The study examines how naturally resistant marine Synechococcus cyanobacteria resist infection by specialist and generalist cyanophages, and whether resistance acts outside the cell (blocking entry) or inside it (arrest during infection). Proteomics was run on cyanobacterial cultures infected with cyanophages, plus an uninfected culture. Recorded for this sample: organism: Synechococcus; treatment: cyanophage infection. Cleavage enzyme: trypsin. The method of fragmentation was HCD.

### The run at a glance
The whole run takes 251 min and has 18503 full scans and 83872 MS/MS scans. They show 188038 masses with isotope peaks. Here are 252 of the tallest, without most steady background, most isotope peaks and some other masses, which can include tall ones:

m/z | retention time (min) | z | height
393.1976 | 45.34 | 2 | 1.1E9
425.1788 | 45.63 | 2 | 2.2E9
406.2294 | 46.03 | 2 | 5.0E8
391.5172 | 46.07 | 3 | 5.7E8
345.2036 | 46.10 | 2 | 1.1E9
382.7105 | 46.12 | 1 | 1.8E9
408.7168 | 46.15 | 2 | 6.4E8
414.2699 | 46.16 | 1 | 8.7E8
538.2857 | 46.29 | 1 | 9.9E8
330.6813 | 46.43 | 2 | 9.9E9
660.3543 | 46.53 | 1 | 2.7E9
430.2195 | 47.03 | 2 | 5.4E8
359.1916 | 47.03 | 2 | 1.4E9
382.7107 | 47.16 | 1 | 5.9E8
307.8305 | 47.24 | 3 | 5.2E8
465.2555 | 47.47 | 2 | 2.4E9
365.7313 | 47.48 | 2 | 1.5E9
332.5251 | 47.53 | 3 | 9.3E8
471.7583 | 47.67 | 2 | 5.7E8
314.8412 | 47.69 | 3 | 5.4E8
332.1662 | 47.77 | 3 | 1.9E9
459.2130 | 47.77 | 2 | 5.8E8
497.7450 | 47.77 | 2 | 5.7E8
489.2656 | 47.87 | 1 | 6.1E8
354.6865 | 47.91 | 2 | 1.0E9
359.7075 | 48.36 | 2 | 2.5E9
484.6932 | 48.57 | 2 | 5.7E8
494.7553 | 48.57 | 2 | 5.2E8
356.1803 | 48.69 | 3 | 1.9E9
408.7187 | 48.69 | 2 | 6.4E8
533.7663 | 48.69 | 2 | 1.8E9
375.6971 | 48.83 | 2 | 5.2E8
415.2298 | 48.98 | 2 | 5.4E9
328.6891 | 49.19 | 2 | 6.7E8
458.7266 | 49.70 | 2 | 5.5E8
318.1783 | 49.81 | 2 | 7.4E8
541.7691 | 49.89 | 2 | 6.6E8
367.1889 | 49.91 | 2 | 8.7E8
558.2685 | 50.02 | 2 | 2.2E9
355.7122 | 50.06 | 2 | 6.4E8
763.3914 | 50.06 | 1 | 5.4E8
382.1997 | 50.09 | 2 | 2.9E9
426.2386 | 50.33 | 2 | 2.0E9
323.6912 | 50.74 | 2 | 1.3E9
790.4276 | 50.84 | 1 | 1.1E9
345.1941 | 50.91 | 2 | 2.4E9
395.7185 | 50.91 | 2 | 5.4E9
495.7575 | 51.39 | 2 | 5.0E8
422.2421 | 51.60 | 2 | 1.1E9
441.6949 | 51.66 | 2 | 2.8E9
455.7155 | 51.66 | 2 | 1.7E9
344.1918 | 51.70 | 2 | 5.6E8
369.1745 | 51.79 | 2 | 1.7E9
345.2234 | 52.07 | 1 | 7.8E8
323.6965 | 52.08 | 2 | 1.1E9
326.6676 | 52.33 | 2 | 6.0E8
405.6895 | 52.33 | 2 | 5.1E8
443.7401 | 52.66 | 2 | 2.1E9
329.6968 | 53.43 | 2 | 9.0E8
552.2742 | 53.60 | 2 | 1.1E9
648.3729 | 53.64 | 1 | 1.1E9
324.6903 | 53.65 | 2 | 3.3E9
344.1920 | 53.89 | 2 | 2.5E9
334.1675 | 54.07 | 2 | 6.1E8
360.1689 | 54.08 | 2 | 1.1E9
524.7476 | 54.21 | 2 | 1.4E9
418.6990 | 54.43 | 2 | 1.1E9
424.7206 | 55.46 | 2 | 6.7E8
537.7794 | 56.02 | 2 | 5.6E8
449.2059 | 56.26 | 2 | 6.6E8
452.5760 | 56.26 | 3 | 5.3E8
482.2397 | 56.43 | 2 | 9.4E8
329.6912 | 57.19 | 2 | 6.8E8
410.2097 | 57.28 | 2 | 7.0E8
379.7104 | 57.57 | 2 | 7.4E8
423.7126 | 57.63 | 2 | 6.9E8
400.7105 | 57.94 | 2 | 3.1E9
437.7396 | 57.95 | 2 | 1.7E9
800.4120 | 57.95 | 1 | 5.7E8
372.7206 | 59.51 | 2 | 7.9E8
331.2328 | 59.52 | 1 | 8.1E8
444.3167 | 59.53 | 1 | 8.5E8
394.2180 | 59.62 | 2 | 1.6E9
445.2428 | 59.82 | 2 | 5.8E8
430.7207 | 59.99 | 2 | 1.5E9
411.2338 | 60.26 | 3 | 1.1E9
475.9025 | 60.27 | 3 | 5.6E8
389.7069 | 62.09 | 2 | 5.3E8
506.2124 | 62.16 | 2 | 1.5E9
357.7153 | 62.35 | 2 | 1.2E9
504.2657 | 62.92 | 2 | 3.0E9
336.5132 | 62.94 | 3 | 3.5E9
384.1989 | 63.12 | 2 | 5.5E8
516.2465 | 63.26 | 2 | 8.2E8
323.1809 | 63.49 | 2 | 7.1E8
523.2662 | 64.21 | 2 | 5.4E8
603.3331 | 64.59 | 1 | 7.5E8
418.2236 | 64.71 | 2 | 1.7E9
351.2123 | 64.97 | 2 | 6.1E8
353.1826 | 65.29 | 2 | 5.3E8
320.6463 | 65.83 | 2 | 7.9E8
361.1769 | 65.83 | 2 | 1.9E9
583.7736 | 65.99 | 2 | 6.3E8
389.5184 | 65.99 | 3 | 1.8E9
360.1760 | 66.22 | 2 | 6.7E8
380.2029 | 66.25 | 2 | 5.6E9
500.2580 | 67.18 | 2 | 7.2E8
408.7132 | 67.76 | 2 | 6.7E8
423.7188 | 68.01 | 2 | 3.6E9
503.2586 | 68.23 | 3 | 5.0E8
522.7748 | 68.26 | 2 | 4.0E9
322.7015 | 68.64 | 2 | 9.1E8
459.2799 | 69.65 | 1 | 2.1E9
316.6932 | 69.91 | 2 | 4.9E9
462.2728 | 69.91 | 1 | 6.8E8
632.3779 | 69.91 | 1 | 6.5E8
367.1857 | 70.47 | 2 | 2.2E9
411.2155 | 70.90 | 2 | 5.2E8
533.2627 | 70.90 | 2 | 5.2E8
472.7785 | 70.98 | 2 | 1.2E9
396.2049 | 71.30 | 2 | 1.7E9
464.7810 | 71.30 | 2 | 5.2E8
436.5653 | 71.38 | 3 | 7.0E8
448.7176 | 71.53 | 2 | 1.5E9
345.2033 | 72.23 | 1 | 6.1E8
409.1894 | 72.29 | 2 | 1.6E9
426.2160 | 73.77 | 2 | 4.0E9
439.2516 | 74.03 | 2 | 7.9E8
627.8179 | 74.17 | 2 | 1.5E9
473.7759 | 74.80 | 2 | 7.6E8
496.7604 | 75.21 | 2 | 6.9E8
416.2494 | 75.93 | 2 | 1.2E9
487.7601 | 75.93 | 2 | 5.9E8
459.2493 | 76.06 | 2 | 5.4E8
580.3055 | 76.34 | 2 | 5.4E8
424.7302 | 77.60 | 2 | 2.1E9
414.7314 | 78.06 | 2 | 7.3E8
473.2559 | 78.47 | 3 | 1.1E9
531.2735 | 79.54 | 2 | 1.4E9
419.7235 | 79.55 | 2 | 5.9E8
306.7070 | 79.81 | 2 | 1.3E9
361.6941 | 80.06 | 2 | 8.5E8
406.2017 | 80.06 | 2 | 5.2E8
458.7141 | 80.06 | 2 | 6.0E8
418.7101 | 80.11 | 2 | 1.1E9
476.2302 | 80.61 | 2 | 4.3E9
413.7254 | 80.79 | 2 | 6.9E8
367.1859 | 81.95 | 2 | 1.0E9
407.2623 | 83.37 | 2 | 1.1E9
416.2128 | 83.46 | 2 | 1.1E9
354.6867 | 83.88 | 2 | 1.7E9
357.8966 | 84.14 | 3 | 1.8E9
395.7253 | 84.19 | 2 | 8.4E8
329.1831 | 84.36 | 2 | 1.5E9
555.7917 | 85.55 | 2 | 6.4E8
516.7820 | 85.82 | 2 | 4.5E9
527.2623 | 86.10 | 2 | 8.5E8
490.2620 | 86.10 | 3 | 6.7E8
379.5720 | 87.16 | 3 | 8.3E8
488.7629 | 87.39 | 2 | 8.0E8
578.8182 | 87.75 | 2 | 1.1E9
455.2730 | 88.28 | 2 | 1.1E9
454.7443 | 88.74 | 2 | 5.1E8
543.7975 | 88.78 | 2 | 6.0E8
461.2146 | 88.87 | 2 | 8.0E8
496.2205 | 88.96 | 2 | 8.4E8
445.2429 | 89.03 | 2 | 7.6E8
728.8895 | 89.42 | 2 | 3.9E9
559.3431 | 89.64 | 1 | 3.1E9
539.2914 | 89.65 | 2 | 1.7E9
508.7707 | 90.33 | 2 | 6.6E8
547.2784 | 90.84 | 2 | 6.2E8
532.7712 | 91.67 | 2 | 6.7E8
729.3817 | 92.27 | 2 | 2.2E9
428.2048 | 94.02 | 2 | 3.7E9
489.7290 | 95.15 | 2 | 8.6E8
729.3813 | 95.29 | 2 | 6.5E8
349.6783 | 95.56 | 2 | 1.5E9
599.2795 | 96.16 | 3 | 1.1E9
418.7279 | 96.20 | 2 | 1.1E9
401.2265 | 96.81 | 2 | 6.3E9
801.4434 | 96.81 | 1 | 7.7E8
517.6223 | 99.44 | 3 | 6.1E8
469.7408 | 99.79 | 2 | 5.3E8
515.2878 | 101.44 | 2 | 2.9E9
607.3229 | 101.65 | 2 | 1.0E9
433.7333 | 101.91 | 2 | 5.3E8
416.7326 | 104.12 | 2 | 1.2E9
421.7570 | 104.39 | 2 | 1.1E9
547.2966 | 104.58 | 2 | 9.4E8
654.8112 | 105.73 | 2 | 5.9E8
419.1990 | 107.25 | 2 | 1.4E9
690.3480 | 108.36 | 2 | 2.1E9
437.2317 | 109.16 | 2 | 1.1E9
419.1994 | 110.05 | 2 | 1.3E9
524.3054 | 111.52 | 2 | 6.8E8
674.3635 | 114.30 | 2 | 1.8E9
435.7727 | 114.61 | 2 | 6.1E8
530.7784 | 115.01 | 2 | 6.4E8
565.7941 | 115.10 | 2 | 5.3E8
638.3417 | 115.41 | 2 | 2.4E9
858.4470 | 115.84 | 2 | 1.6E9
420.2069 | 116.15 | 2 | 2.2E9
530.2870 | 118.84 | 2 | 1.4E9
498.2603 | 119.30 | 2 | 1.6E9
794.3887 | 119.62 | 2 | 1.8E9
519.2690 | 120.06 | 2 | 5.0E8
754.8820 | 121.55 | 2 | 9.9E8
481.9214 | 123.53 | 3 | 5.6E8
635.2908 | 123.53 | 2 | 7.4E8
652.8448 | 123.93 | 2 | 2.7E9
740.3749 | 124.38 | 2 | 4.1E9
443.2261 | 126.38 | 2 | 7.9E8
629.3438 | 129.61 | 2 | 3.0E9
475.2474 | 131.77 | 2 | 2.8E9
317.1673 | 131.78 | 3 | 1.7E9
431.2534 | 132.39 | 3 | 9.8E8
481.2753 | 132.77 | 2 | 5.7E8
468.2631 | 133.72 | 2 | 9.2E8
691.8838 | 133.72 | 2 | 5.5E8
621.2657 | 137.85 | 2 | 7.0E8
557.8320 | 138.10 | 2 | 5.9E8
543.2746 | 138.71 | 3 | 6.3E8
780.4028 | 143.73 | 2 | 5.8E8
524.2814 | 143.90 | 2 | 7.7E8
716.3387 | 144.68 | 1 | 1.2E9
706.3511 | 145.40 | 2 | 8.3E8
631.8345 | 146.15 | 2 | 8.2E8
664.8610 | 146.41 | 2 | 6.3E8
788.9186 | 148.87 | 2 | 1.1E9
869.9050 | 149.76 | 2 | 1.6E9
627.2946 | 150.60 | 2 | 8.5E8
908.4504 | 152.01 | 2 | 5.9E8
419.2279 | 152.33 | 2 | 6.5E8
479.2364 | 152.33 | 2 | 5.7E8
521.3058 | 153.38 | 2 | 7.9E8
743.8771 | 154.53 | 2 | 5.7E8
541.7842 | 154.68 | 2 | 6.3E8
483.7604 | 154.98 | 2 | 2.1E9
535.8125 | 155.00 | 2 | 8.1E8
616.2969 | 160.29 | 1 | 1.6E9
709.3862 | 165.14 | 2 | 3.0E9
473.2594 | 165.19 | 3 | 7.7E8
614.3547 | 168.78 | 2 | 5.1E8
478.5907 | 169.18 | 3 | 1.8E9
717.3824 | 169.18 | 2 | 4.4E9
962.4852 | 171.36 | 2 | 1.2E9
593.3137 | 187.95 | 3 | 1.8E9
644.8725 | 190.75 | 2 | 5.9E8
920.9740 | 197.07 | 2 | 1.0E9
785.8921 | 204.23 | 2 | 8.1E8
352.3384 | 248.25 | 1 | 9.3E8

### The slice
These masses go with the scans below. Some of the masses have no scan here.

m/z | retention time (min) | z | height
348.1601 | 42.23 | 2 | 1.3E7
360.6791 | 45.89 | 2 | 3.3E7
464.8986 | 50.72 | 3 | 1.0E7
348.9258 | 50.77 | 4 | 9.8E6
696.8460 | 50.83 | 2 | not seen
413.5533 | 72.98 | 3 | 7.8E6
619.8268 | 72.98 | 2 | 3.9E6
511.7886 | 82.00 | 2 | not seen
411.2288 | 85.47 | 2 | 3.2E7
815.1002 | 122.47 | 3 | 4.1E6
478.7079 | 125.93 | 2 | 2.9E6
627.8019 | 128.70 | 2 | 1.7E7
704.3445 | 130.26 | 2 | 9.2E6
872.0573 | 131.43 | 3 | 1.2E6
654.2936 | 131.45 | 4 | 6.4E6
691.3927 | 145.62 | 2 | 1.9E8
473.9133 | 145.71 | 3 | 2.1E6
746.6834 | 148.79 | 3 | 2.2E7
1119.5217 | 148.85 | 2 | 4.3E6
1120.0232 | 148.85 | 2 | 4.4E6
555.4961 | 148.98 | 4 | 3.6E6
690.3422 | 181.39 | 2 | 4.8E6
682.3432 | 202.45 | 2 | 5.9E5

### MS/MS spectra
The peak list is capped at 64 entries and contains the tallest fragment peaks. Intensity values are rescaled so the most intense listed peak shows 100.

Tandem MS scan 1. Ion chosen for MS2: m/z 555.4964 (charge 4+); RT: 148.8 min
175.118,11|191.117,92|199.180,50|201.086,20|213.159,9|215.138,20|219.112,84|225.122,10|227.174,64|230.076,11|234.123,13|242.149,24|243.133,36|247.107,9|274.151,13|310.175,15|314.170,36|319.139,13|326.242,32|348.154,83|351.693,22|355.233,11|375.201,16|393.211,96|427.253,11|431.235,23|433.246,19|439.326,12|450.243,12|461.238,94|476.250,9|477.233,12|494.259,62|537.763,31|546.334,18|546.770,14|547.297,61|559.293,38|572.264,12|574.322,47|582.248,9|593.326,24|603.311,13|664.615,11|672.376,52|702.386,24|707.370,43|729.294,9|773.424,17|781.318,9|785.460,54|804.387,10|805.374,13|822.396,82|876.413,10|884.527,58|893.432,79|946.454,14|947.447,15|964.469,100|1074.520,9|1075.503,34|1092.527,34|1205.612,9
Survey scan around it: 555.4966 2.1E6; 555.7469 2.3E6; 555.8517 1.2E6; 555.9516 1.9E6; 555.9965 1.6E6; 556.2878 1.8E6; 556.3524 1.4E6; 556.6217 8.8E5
Best match: GGLDFTKDDENINSQPFQR, carrying a calcium ion in place of two protons (+37.947 Da) at an undetermined site (confidence 40%)
Identified fragments:
175.118 → y1
274.151 → y4(2+)
450.243 → y3
547.297 → y4
664.615 → y16(3+)
729.294 → b13(2+)

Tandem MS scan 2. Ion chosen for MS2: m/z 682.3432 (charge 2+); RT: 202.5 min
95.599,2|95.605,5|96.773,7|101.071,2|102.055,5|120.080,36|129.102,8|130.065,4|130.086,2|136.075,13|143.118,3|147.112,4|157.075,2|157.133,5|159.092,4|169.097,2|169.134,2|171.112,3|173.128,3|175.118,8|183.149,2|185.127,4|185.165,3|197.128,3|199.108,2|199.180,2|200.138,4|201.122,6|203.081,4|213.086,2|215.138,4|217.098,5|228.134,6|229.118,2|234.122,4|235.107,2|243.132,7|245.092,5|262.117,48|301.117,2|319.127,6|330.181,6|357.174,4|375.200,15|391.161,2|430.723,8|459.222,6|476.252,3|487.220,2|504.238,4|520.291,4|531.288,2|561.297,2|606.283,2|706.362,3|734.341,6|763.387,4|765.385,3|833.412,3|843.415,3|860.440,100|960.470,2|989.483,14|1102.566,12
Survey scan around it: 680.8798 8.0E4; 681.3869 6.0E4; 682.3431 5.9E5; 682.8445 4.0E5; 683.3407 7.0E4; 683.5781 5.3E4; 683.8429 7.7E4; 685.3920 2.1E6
Best match: FNLEPGWTLMR (confidence 99%)
Identified fragments:
102.055 → imm(E)
120.080 → imm(F)
159.092 → imm(W)
175.118 → y1
197.128 → int. TL-H2O
200.138 → int. NL-CO
215.138 → int. TL
228.134 → int. NL
234.122 → a2
243.132 → int. LE
245.092 → b2-NH3
262.117 → b2
357.174 → int. NLE
375.200 → b3
430.723 → y7(2+)
487.220 → b4-NH3
504.238 → b4
520.291 → y4
706.362 → y5
763.387 → y6
843.415 → y7-NH3
860.440 → y7
989.483 → y8
1102.566 → y9

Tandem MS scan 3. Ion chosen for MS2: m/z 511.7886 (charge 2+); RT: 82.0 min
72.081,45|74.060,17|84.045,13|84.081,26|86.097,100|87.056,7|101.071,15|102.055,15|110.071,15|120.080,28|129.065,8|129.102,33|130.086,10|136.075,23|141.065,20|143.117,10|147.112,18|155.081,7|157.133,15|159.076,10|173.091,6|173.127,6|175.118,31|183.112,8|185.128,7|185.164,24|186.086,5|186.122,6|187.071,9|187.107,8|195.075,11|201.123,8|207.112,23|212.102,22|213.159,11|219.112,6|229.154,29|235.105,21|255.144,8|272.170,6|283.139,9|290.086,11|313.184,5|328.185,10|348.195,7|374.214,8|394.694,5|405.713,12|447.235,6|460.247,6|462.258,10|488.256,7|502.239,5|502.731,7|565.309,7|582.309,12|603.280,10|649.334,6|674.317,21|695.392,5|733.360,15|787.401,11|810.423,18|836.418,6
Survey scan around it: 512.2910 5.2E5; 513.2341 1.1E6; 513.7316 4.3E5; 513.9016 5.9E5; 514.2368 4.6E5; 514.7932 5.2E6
Best match: VIDLAHGAAR (confidence 99%)
Identified fragments:
72.081 → imm(V)
86.097 → imm(L/I)
110.071 → imm(H)
175.118 → y1
185.164 → a2
213.159 → b2
328.185 → b3
374.214 → y4
405.713 → y8(2+)
462.258 → y9(2+)
582.309 → y6
695.392 → y7
810.423 → y8

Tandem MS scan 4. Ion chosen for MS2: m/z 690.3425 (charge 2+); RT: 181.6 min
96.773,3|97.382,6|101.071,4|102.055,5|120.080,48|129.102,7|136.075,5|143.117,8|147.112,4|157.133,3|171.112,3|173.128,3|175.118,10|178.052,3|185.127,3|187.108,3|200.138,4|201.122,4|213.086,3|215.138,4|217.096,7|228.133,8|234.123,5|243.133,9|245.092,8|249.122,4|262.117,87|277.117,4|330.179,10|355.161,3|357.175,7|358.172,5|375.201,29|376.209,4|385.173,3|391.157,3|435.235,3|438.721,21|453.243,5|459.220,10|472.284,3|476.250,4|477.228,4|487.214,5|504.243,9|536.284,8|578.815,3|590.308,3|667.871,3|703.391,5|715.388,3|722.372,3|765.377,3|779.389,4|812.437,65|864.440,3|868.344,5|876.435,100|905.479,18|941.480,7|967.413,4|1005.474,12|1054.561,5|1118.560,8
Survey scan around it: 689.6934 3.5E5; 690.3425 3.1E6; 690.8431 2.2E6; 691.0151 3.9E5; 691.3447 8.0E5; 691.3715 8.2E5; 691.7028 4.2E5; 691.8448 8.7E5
Relative to scan 2, the neutral mass is about 16.00 Da heavier. Recurring here: scan 2's b2, b3, b4 and y1. Moved by the same mass, divided by the ion's charge: scan 2's y4 to 536.284, y6 to 779.389, y7 to 876.435, y7(2+) to 438.721, y8 to 1005.474.
Best match: FNLEPGWTLM[Oxidation]R (confidence 99%)
Identified fragments:
102.055 → imm(E)
120.080 → imm(F)
175.118 → y1
200.138 → int. NL-CO
215.138 → int. TL
228.133 → int. NL
234.123 → a2
243.133 → int. LE
245.092 → b2-NH3
262.117 → b2
357.175 → int. NLE
358.172 → b3-NH3
375.201 → b3
435.235 → y3
438.721 → y7(2+)
472.284 → y4-CH4SO
476.250 → a4
487.214 → b4-NH3
504.243 → b4
536.284 → y4
715.388 → y6-CH4SO
779.389 → y6
812.437 → y7-CH4SO
876.435 → y7
941.480 → y8-CH4SO
1005.474 → y8
1054.561 → y9-CH4SO
1118.560 → y9

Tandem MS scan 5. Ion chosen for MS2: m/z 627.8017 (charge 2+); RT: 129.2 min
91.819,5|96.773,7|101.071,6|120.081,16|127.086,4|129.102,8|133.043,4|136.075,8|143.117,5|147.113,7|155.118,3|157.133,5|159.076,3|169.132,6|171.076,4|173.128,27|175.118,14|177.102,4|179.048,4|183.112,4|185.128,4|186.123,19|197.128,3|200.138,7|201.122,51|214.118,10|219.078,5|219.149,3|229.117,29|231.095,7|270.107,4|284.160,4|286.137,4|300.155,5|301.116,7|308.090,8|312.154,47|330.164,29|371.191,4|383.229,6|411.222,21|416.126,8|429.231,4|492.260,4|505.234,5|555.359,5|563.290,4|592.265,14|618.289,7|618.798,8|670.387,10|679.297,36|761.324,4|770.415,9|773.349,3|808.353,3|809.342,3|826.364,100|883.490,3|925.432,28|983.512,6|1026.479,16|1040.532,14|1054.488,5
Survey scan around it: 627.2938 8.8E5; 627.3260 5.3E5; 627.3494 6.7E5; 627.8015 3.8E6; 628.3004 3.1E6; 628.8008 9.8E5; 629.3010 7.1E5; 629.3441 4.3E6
Best match: DLTVFSSNSER (confidence 99%)
Identified fragments:
120.081 → imm(F)
175.118 → y1
201.122 → a2
229.117 → b2
312.154 → b3-H2O
330.164 → b3
411.222 → b4-H2O
429.231 → b4
505.234 → y4
592.265 → y5
618.798 → p-H2O(2+)
679.297 → y6
808.353 → y7-H2O
809.342 → y7-NH3
826.364 → y7
925.432 → y8
1026.479 → y9

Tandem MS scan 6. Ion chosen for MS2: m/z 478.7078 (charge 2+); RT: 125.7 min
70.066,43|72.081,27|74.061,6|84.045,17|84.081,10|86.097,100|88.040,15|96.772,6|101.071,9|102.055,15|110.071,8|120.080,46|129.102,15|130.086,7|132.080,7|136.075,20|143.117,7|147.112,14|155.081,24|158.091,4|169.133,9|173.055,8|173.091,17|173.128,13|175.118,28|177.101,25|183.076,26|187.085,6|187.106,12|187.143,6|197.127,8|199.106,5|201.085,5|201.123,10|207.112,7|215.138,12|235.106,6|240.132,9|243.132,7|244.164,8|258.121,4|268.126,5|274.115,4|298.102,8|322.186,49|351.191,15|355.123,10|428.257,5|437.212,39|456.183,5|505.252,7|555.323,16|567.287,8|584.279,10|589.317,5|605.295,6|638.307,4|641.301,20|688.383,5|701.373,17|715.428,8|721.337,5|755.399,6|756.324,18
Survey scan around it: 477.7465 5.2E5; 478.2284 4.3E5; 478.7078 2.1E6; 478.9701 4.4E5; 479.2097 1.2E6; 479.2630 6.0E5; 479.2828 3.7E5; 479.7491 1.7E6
Best match: no peptide assigned

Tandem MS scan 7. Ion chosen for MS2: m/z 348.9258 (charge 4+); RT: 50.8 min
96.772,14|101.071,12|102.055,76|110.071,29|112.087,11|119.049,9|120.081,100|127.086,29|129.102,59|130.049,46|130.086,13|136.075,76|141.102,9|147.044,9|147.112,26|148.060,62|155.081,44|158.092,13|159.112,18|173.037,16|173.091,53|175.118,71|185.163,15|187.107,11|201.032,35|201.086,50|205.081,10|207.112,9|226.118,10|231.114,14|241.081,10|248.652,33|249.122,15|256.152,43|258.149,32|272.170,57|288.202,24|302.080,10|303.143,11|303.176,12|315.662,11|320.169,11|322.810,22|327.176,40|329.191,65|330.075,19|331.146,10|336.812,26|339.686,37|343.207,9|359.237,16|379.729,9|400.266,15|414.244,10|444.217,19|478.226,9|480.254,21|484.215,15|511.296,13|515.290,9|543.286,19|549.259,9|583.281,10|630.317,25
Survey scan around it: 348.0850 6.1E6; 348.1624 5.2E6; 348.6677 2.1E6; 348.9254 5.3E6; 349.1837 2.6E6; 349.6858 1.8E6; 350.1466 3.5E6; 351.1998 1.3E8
Best match: YRQESVDDKPR (confidence 99%)
Identified fragments:
101.071 → imm(Q)
102.055 → imm(E)
112.087 → imm(R-NH3)
136.075 → imm(Y)
158.092 → y1-NH3
175.118 → y1
258.149 → y4(2+)
272.170 → y2
303.143 → b2-NH3
315.662 → y5(2+)
320.169 → b2
400.266 → y3
515.290 → y4
630.317 → y5

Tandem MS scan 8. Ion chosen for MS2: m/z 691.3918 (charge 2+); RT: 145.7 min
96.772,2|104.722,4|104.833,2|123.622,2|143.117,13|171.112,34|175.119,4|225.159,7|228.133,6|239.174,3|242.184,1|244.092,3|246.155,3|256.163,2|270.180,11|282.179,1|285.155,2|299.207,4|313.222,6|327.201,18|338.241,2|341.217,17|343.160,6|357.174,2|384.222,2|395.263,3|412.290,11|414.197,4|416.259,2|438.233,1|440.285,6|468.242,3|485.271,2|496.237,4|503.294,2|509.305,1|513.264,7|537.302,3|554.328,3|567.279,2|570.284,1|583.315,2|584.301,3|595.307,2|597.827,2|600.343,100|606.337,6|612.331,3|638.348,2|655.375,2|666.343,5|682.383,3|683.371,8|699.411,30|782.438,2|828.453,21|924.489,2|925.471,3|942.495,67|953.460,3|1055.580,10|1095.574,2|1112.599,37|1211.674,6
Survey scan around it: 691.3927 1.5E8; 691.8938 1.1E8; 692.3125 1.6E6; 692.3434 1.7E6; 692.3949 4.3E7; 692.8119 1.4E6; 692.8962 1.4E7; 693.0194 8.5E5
Best match: VAVGINEVPSGLAR (confidence 99%)
Identified fragments:
143.117 → a2
171.112 → b2
175.119 → y1
228.133 → int. IN
242.184 → a3
244.092 → int. NE
246.155 → y2
270.180 → b3
285.155 → int. GIN
299.207 → a4
327.201 → b4
341.217 → int. AVGI
343.160 → int. NEV
357.174 → int. INE
384.222 → int. VGIN
412.290 → a5
414.197 → int. GINE
416.259 → y4
440.285 → b5
503.294 → y5
537.302 → b6-NH3
554.328 → b6
583.315 → y6-NH3
597.827 → y12-NH3(2+)
600.343 → y6
606.337 → y12(2+)
655.375 → a7
666.343 → b7-NH3
682.383 → p-H2O(2+)
683.371 → b7
699.411 → y7
782.438 → b8
828.453 → y8
924.489 → y9-H2O
925.471 → y9-NH3
942.495 → y9
1055.580 → y10
1095.574 → y11-NH3
1112.599 → y11
1211.674 → y12

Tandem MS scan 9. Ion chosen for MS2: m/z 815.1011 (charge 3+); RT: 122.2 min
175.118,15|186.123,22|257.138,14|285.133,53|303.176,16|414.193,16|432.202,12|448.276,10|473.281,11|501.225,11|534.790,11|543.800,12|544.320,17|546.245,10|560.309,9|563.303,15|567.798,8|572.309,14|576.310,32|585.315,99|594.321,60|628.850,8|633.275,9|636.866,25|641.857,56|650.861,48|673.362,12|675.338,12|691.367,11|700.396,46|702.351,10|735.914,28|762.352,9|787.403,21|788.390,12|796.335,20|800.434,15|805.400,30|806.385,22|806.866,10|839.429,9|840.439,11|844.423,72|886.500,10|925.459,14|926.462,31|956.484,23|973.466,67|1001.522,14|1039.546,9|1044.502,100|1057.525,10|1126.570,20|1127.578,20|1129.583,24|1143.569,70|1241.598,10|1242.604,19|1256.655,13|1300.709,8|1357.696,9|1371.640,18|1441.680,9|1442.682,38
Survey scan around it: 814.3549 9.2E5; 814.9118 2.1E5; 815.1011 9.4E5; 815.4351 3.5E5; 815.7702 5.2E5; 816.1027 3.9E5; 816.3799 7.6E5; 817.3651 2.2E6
Best match: RVTINK[Carbamidomethyl]DTTTIVAEGNEAAVGAR (confidence 45%); or RVTINKD[Carbamidomethyl]TTTIVAEGNEAAVGAR (confidence 10%); or [Carbamidomethyl]-RVTINKDTTTIVAEGNEAAVGAR (confidence 5%)
Localization is not certain.
Identified fragments (best match):
175.118 → y1
303.176 → y3
473.281 → y5
534.790 → b9-H2O(2+)
543.800 → b9(2+)
544.320 → y6
585.315 → b10-H2O(2+)
594.321 → b10(2+)
641.857 → b11-H2O(2+)
650.861 → b11(2+)
673.362 → y7
700.396 → b12(2+)
735.914 → b13(2+)
787.403 → y8
800.434 → b14(2+)
844.423 → y9
973.466 → y10
1044.502 → y11
1143.569 → y12
1256.655 → y13
1300.709 → b11
1357.696 → y14

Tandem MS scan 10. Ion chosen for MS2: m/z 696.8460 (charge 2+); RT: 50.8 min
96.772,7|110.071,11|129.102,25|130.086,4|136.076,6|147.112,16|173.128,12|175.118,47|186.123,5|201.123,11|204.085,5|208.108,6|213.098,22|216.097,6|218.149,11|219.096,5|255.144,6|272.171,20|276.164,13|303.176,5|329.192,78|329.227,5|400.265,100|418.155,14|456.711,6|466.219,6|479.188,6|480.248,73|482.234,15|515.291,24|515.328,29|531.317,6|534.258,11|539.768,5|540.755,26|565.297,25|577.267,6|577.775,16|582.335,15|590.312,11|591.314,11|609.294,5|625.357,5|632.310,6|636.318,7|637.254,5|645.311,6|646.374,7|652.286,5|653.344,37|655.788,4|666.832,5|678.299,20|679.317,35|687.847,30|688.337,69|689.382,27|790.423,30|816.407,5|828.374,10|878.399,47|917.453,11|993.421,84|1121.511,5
The same neutral mass as scan 7, at another charge and at about the same time. Shared peaks include that scan's y1, y2, y3 and y4.
Best match: YRQESVDDKPR (confidence 99%)
Identified fragments:
136.076 → imm(Y)
175.118 → y1
255.144 → y2-NH3
272.171 → y2
400.265 → y3
515.291 → y4
577.267 → b4
687.847 → p-H2O(2+)
688.337 → p-NH3(2+)
816.407 → y7
878.399 → b7
993.421 → b8
1121.511 → b9

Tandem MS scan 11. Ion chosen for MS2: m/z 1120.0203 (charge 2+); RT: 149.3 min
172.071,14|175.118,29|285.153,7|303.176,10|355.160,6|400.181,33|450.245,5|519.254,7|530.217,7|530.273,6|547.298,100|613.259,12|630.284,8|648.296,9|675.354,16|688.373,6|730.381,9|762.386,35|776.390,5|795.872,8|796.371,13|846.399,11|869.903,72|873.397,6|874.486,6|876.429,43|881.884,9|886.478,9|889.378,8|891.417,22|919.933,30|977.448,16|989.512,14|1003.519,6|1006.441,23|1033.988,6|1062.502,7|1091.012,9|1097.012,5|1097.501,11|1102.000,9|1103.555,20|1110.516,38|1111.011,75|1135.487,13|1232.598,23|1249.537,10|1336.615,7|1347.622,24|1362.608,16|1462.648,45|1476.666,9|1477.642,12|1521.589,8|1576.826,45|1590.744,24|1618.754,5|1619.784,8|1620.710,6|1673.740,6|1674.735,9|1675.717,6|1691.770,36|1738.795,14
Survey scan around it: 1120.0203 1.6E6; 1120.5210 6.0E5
Best match: no peptide assigned

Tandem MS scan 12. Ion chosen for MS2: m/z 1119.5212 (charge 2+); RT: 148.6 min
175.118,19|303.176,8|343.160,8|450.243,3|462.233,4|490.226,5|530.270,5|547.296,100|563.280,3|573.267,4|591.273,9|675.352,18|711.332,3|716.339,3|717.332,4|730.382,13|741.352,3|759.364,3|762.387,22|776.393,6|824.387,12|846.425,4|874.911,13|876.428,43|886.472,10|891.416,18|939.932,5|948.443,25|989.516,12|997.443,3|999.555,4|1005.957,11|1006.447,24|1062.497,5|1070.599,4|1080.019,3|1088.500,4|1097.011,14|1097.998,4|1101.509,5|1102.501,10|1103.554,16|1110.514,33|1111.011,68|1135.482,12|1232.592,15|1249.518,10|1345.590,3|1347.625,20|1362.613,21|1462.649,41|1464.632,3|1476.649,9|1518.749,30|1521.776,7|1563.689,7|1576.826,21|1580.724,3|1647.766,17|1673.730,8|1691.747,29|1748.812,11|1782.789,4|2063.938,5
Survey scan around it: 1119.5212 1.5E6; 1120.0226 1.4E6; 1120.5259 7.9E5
Best match: GGLDFTK[Carbamidomethyl]DDENINSQPFQR (confidence 90%)
Identified fragments:
175.118 → y1
303.176 → y2
343.160 → b4
450.243 → y3
462.233 → a5
490.226 → b5
530.270 → y4-NH3
547.296 → y4
563.280 → a6
573.267 → b6-H2O
591.273 → b6
675.352 → y5
759.364 → b7-NH3
762.387 → y6
776.393 → b7
824.387 → y13(2+)
874.911 → y14(2+)
876.428 → y7
891.416 → b8
939.932 → y15-NH3(2+)
948.443 → y15(2+)
989.516 → y8
997.443 → y16-NH3(2+)
1005.957 → y16(2+)
1006.447 → b9
1062.497 → y17(2+)
1103.554 → y9
1110.514 → p-H2O(2+)
1111.011 → p-NH3(2+)
1135.482 → b10
1232.592 → y10
1249.518 → b11
1345.590 → b12-NH3
1347.625 → y11
1362.613 → b12
1462.649 → y12
1476.649 → b13
1563.689 → b14
1647.766 → y13
1673.730 → b15-H2O
1691.747 → b15
1748.812 → y14
2063.938 → b18

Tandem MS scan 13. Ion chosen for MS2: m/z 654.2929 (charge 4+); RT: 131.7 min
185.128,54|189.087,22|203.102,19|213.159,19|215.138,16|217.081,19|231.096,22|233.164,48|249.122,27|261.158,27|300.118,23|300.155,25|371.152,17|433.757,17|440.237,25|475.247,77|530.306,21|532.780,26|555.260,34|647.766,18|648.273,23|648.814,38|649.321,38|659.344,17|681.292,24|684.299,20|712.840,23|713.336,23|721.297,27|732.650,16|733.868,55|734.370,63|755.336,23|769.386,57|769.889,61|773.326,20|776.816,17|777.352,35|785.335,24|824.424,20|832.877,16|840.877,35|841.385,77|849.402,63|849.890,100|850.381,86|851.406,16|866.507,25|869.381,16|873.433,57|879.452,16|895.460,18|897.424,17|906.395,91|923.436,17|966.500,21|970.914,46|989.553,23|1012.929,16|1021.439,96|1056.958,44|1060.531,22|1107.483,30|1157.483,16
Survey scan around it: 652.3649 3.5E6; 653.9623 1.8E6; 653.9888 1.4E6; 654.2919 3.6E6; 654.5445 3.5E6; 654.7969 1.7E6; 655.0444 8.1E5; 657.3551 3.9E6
Best match: LADTTATELEQFHC[Carbamidomethyl]GANAEDQHR (confidence 99%)
Identified fragments:
185.128 → b2
300.155 → b3
440.237 → y3
555.260 → y4
647.766 → y11(2+)
648.273 → y11(2+) M+1
681.292 → y17(3+)
684.299 → y5
721.297 → y12(2+)
755.336 → y6
776.816 → y13-NH3(2+)
785.335 → y13(2+)
869.381 → y7
906.395 → y15(2+)
970.914 → y16(2+)
1012.929 → y17-NH3(2+)
1021.439 → y17(2+)
1056.958 → y18(2+)
1107.483 → y19(2+)
1157.483 → y10

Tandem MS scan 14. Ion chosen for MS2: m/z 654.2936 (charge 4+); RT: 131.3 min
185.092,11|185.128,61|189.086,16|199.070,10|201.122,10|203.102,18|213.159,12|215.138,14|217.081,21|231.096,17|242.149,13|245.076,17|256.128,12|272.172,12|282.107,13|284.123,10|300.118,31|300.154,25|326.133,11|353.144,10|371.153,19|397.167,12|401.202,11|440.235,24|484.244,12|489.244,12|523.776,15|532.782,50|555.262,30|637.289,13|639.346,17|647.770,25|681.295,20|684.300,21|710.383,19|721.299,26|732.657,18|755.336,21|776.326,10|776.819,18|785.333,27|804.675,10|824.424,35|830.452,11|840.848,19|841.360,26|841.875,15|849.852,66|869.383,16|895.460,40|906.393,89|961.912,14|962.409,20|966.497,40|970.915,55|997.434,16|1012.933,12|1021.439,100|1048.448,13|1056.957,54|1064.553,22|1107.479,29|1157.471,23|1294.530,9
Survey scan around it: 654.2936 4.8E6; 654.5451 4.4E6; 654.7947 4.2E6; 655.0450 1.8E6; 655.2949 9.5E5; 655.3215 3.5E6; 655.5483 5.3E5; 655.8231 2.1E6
Same precursor as scan 13 and at about the same time. Recurring here: scan 13's y12(2+), y13(2+), y15(2+), y16(2+), y17(2+), y17(3+), y18(2+) and y19(2+).
Best match: LADTTATELEQFHC[Carbamidomethyl]GANAEDQHR (confidence 99%)
Identified fragments:
185.092 → int. TT-H2O
185.128 → b2
189.086 → int. DT-CO
199.070 → int. DT-H2O
203.102 → int. TT
217.081 → int. DT
231.096 → int. TE
245.076 → int. ED
300.154 → b3
401.202 → b4
440.235 → y3
555.262 → y4
647.770 → y11(2+)
681.295 → y17(3+)
684.300 → y5
721.299 → y12(2+)
755.336 → y6
776.326 → y13-H2O(2+)
776.819 → y13-NH3(2+)
785.333 → y13(2+)
840.848 → y14-H2O(2+)
849.852 → y14(2+)
869.383 → y7
906.393 → y15(2+)
961.912 → y16-H2O(2+)
962.409 → y16-NH3(2+)
970.915 → y16(2+)
997.434 → y9
1012.933 → y17-NH3(2+)
1021.439 → y17(2+)
1048.448 → y18-NH3(2+)
1056.957 → y18(2+)
1107.479 → y19(2+)
1157.471 → y10
1294.530 → y11

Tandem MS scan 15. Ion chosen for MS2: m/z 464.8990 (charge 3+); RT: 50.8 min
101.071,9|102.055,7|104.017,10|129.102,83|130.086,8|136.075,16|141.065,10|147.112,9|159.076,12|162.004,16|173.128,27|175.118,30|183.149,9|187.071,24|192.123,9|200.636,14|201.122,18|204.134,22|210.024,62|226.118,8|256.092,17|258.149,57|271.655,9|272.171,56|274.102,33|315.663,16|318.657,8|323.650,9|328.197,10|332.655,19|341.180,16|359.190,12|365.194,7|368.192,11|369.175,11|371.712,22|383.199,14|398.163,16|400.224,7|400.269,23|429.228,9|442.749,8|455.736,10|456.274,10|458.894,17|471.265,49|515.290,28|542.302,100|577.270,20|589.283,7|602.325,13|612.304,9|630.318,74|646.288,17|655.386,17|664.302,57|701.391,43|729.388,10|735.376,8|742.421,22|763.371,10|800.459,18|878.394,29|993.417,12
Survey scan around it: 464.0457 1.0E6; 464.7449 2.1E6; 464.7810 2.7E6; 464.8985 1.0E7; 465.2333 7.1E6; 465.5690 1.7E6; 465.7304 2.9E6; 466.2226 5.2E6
Same neutral mass as scan 7, at another charge and at about the same time. Shared peaks include that scan's y1, y2, y3, y4, y4(2+), y5 and y5(2+).
Best match: YRQESVDDKPR (confidence 99%)
Identified fragments:
101.071 → imm(Q)
102.055 → imm(E)
136.075 → imm(Y)
175.118 → y1
192.123 → y3-NH3(2+)
200.636 → y3(2+)
258.149 → y4(2+)
272.171 → y2
315.663 → y5(2+)
323.650 → b5-H2O(2+)
332.655 → b5(2+)
341.180 → int. DKP
365.194 → y6(2+)
400.269 → y3
458.894 → p-H2O(3+)
515.290 → y4
577.270 → b4
612.304 → y5-H2O
630.318 → y5
646.288 → b5-H2O
664.302 → b5
729.388 → y6
735.376 → a6
763.371 → b6
878.394 → b7
993.417 → b8

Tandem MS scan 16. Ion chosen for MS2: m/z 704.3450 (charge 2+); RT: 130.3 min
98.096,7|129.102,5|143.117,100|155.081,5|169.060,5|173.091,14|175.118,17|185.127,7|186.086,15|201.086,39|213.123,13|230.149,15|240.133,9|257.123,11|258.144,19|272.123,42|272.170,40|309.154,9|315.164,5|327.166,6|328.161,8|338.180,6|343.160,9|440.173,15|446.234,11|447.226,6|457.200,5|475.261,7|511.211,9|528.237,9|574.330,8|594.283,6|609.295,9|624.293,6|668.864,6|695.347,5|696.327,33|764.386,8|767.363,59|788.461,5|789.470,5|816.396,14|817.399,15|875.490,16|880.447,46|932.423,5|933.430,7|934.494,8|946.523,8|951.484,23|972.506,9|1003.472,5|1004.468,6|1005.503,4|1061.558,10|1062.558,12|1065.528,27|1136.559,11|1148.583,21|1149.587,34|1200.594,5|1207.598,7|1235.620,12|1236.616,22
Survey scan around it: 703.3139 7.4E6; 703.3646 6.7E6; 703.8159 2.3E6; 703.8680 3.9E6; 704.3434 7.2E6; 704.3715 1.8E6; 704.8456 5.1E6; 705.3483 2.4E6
Best match: AEAANALASYGVDR (confidence 99%)
Identified fragments:
173.091 → a2
175.118 → y1
185.127 → int. AL
186.086 → int. AN
201.086 → b2
257.123 → int. AAN
272.123 → b3
315.164 → a4
328.161 → int. AANA
343.160 → b4
440.173 → b5-NH3
446.234 → y4
457.200 → b5
511.211 → b6-NH3
528.237 → b6
609.295 → y5
624.293 → b7-NH3
696.327 → y6
767.363 → y7
880.447 → y8
951.484 → y9
1065.528 → y10
1136.559 → y11
1207.598 → y12

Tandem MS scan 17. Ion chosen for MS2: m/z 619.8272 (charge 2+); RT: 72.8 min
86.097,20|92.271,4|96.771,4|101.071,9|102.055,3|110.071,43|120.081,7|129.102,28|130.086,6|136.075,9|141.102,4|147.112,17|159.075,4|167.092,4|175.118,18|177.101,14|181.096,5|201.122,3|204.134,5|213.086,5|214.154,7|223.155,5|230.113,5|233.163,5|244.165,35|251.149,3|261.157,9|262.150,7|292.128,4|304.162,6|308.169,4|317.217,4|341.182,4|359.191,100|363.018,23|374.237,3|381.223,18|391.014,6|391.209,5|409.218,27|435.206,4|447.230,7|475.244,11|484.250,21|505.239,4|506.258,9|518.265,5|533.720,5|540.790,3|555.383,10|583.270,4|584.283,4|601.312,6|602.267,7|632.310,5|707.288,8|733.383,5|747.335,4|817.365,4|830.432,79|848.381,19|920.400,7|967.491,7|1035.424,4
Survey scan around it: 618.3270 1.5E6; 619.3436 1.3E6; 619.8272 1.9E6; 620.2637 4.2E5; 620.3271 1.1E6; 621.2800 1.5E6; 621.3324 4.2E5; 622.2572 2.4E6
Best match: SALHPSQTLER (confidence 99%)
Identified fragments:
86.097 → imm(L/I)
101.071 → imm(Q)
102.055 → imm(E)
110.071 → imm(H)
159.075 → b2
175.118 → y1
244.165 → a3
304.162 → y2
381.223 → a4
391.209 → b4-H2O
409.218 → b4
475.244 → y8-H2O(2+)
484.250 → y8(2+)
540.790 → y9(2+)
733.383 → y6
830.432 → y7
967.491 → y8

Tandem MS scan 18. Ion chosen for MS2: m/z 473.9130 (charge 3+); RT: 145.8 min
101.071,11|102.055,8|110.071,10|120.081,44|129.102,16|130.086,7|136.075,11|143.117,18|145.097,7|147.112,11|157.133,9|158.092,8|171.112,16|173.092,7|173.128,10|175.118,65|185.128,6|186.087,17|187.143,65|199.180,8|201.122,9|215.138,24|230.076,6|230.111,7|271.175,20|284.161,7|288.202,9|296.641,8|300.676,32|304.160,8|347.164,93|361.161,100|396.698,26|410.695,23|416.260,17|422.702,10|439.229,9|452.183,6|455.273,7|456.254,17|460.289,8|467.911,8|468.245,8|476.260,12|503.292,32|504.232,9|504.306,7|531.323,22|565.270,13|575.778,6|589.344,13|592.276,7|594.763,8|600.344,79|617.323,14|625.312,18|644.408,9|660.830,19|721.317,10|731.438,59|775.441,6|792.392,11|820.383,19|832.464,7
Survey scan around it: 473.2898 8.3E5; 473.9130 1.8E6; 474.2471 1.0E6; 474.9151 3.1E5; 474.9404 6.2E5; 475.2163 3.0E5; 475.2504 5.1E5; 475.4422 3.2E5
Against scan 8, this peptide measures about 37.95 Da heavier. Shared peaks include that scan's b2, y1, y4, y5 and y6. Shifted by that mass, divided by the ion's charge: that scan's b7 to 721.317, b8 to 820.383, y12(2+) to 625.312.
Best match: VAVGINEVPSGLAR, carrying a calcium ion in place of two protons (+37.947 Da) at an undetermined site (confidence 90%)
Identified fragments:
143.117 → a2
158.092 → y1-NH3
171.112 → b2
175.118 → y1
284.161 → int. VPS
300.676 → y6(2+)
416.260 → y4
467.911 → p-H2O(3+)
468.245 → p-H2O(3+) M+1
503.292 → y5
575.778 → y11(2+)
600.344 → y6
625.312 → y12(2+)
660.830 → y13(2+)
721.317 → b7
792.392 → a8
820.383 → b8

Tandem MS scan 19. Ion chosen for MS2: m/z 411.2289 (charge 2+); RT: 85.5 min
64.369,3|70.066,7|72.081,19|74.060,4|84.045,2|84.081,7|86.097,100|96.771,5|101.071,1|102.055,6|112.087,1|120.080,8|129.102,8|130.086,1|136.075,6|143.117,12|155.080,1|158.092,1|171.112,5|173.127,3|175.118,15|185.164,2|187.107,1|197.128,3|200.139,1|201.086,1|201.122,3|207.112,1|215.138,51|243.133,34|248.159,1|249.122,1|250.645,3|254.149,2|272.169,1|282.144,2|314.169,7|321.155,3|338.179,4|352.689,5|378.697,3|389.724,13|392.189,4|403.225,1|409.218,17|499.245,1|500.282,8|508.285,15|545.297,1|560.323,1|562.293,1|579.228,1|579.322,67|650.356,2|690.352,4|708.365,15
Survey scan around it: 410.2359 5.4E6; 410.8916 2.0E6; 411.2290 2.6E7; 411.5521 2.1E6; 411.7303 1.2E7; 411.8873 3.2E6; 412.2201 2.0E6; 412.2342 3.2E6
Best match: LEAVAYR (confidence 98%)
Identified fragments:
72.081 → imm(V)
84.045 → imm(E-H2O)
86.097 → imm(L/I)
102.055 → imm(E)
112.087 → imm(R-NH3)
136.075 → imm(Y)
143.117 → int. AV-CO
158.092 → y1-NH3
171.112 → int. AV
175.118 → y1
201.086 → int. EA
215.138 → a2
243.133 → b2
314.169 → b3
321.155 → y2-NH3
338.179 → y2
392.189 → y3-NH3
409.218 → y3
508.285 → y4
562.293 → y5-NH3
579.322 → y5
690.352 → y6-H2O
708.365 → y6

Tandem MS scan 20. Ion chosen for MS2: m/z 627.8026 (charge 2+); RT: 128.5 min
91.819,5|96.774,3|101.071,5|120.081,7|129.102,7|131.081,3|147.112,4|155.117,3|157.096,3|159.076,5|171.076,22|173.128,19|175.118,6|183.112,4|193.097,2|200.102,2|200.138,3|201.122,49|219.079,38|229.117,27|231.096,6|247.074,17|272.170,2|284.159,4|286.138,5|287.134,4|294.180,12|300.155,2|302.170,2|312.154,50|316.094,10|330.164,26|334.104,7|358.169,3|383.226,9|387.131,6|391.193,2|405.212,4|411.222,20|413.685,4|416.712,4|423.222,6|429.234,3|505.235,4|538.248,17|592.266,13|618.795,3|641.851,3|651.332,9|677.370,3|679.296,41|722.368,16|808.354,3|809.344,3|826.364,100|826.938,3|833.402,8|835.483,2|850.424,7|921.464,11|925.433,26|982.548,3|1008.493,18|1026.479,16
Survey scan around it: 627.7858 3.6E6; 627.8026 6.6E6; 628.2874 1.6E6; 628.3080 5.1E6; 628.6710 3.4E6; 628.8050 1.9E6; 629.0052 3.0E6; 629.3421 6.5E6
Same precursor as scan 5. The peaks in common include that scan's b4, y1, y4, y5, y6, y7, y8 and y9.
Best match: DLTVFSSNSER (confidence 99%)
Identified fragments:
120.081 → imm(F)
175.118 → y1
201.122 → a2
229.117 → b2
287.134 → y2-NH3
302.170 → a3
312.154 → b3-H2O
330.164 → b3
391.193 → y3
411.222 → b4-H2O
413.685 → y7(2+)
429.234 → b4
505.235 → y4
592.266 → y5
618.795 → p-H2O(2+)
679.296 → y6
808.354 → y7-H2O
809.344 → y7-NH3
826.364 → y7
925.433 → y8
1026.479 → y9

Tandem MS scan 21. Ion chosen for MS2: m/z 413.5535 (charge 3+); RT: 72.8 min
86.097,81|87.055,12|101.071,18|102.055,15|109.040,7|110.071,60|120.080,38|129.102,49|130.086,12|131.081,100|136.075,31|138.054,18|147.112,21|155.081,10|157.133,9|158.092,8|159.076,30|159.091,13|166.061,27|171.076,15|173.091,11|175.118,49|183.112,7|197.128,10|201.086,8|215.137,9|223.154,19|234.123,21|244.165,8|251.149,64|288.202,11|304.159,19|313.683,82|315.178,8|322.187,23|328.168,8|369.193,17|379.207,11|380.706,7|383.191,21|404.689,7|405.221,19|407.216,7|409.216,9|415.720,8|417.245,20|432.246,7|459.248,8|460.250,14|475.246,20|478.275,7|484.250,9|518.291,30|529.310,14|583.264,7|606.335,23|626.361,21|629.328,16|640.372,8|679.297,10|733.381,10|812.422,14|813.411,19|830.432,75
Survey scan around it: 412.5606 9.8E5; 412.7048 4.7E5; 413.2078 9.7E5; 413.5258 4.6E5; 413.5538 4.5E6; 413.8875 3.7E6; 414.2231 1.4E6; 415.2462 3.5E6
The same neutral mass as scan 17, at another charge and at about the same time. The peaks in common include scan 17's b2, b4, y1, y2, y6, y7 and y8(2+).
Best match: SALHPSQTLER (confidence 99%)
Identified fragments:
86.097 → imm(L/I)
101.071 → imm(Q)
102.055 → imm(E)
110.071 → imm(H)
131.081 → a2
158.092 → y1-NH3
159.076 → b2
175.118 → y1
197.128 → int. TL-H2O
215.137 → int. TL
223.154 → int. LH-CO
244.165 → a3
251.149 → int. LH
304.159 → y2
322.187 → int. ALH
409.216 → b4
415.720 → y7(2+)
417.245 → y3
459.248 → b9-H2O(2+)
475.246 → y8-H2O(2+)
484.250 → y8(2+)
518.291 → y4
629.328 → y5-NH3
733.381 → y6
812.422 → y7-H2O
813.411 → y7-NH3
830.432 → y7

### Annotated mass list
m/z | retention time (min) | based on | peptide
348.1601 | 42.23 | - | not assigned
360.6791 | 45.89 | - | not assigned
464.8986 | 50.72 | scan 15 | YRQESVDDKPR
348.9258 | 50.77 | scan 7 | YRQESVDDKPR
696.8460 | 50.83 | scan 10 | YRQESVDDKPR
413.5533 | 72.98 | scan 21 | SALHPSQTLER
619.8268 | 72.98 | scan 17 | SALHPSQTLER
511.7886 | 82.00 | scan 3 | VIDLAHGAAR
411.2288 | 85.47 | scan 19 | LEAVAYR
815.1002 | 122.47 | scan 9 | RVTINK[Carbamidomethyl]DTTTIVAEGNEAAVGAR (only a guess)
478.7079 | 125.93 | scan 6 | not assigned
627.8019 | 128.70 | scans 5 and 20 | DLTVFSSNSER
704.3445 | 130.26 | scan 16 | AEAANALASYGVDR
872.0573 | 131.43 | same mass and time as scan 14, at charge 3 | LADTTATELEQFHC[Carbamidomethyl]GANAEDQHR
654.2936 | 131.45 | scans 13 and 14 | LADTTATELEQFHC[Carbamidomethyl]GANAEDQHR
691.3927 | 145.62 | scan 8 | VAVGINEVPSGLAR
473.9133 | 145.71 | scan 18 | VAVGINEVPSGLAR and a calcium ion in place of two protons (+37.947 Da), position not fixed by the fragments
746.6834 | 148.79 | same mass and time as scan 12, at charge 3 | GGLDFTK[Carbamidomethyl]DDENINSQPFQR
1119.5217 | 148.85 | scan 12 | GGLDFTK[Carbamidomethyl]DDENINSQPFQR
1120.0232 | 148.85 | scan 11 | not assigned
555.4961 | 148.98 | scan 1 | GGLDFTKDDENINSQPFQR plus a calcium ion in place of two protons (+37.947 Da), site not determined (only a guess)
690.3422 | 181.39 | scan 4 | FNLEPGWTLM[Oxidation]R
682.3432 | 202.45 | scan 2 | FNLEPGWTLMR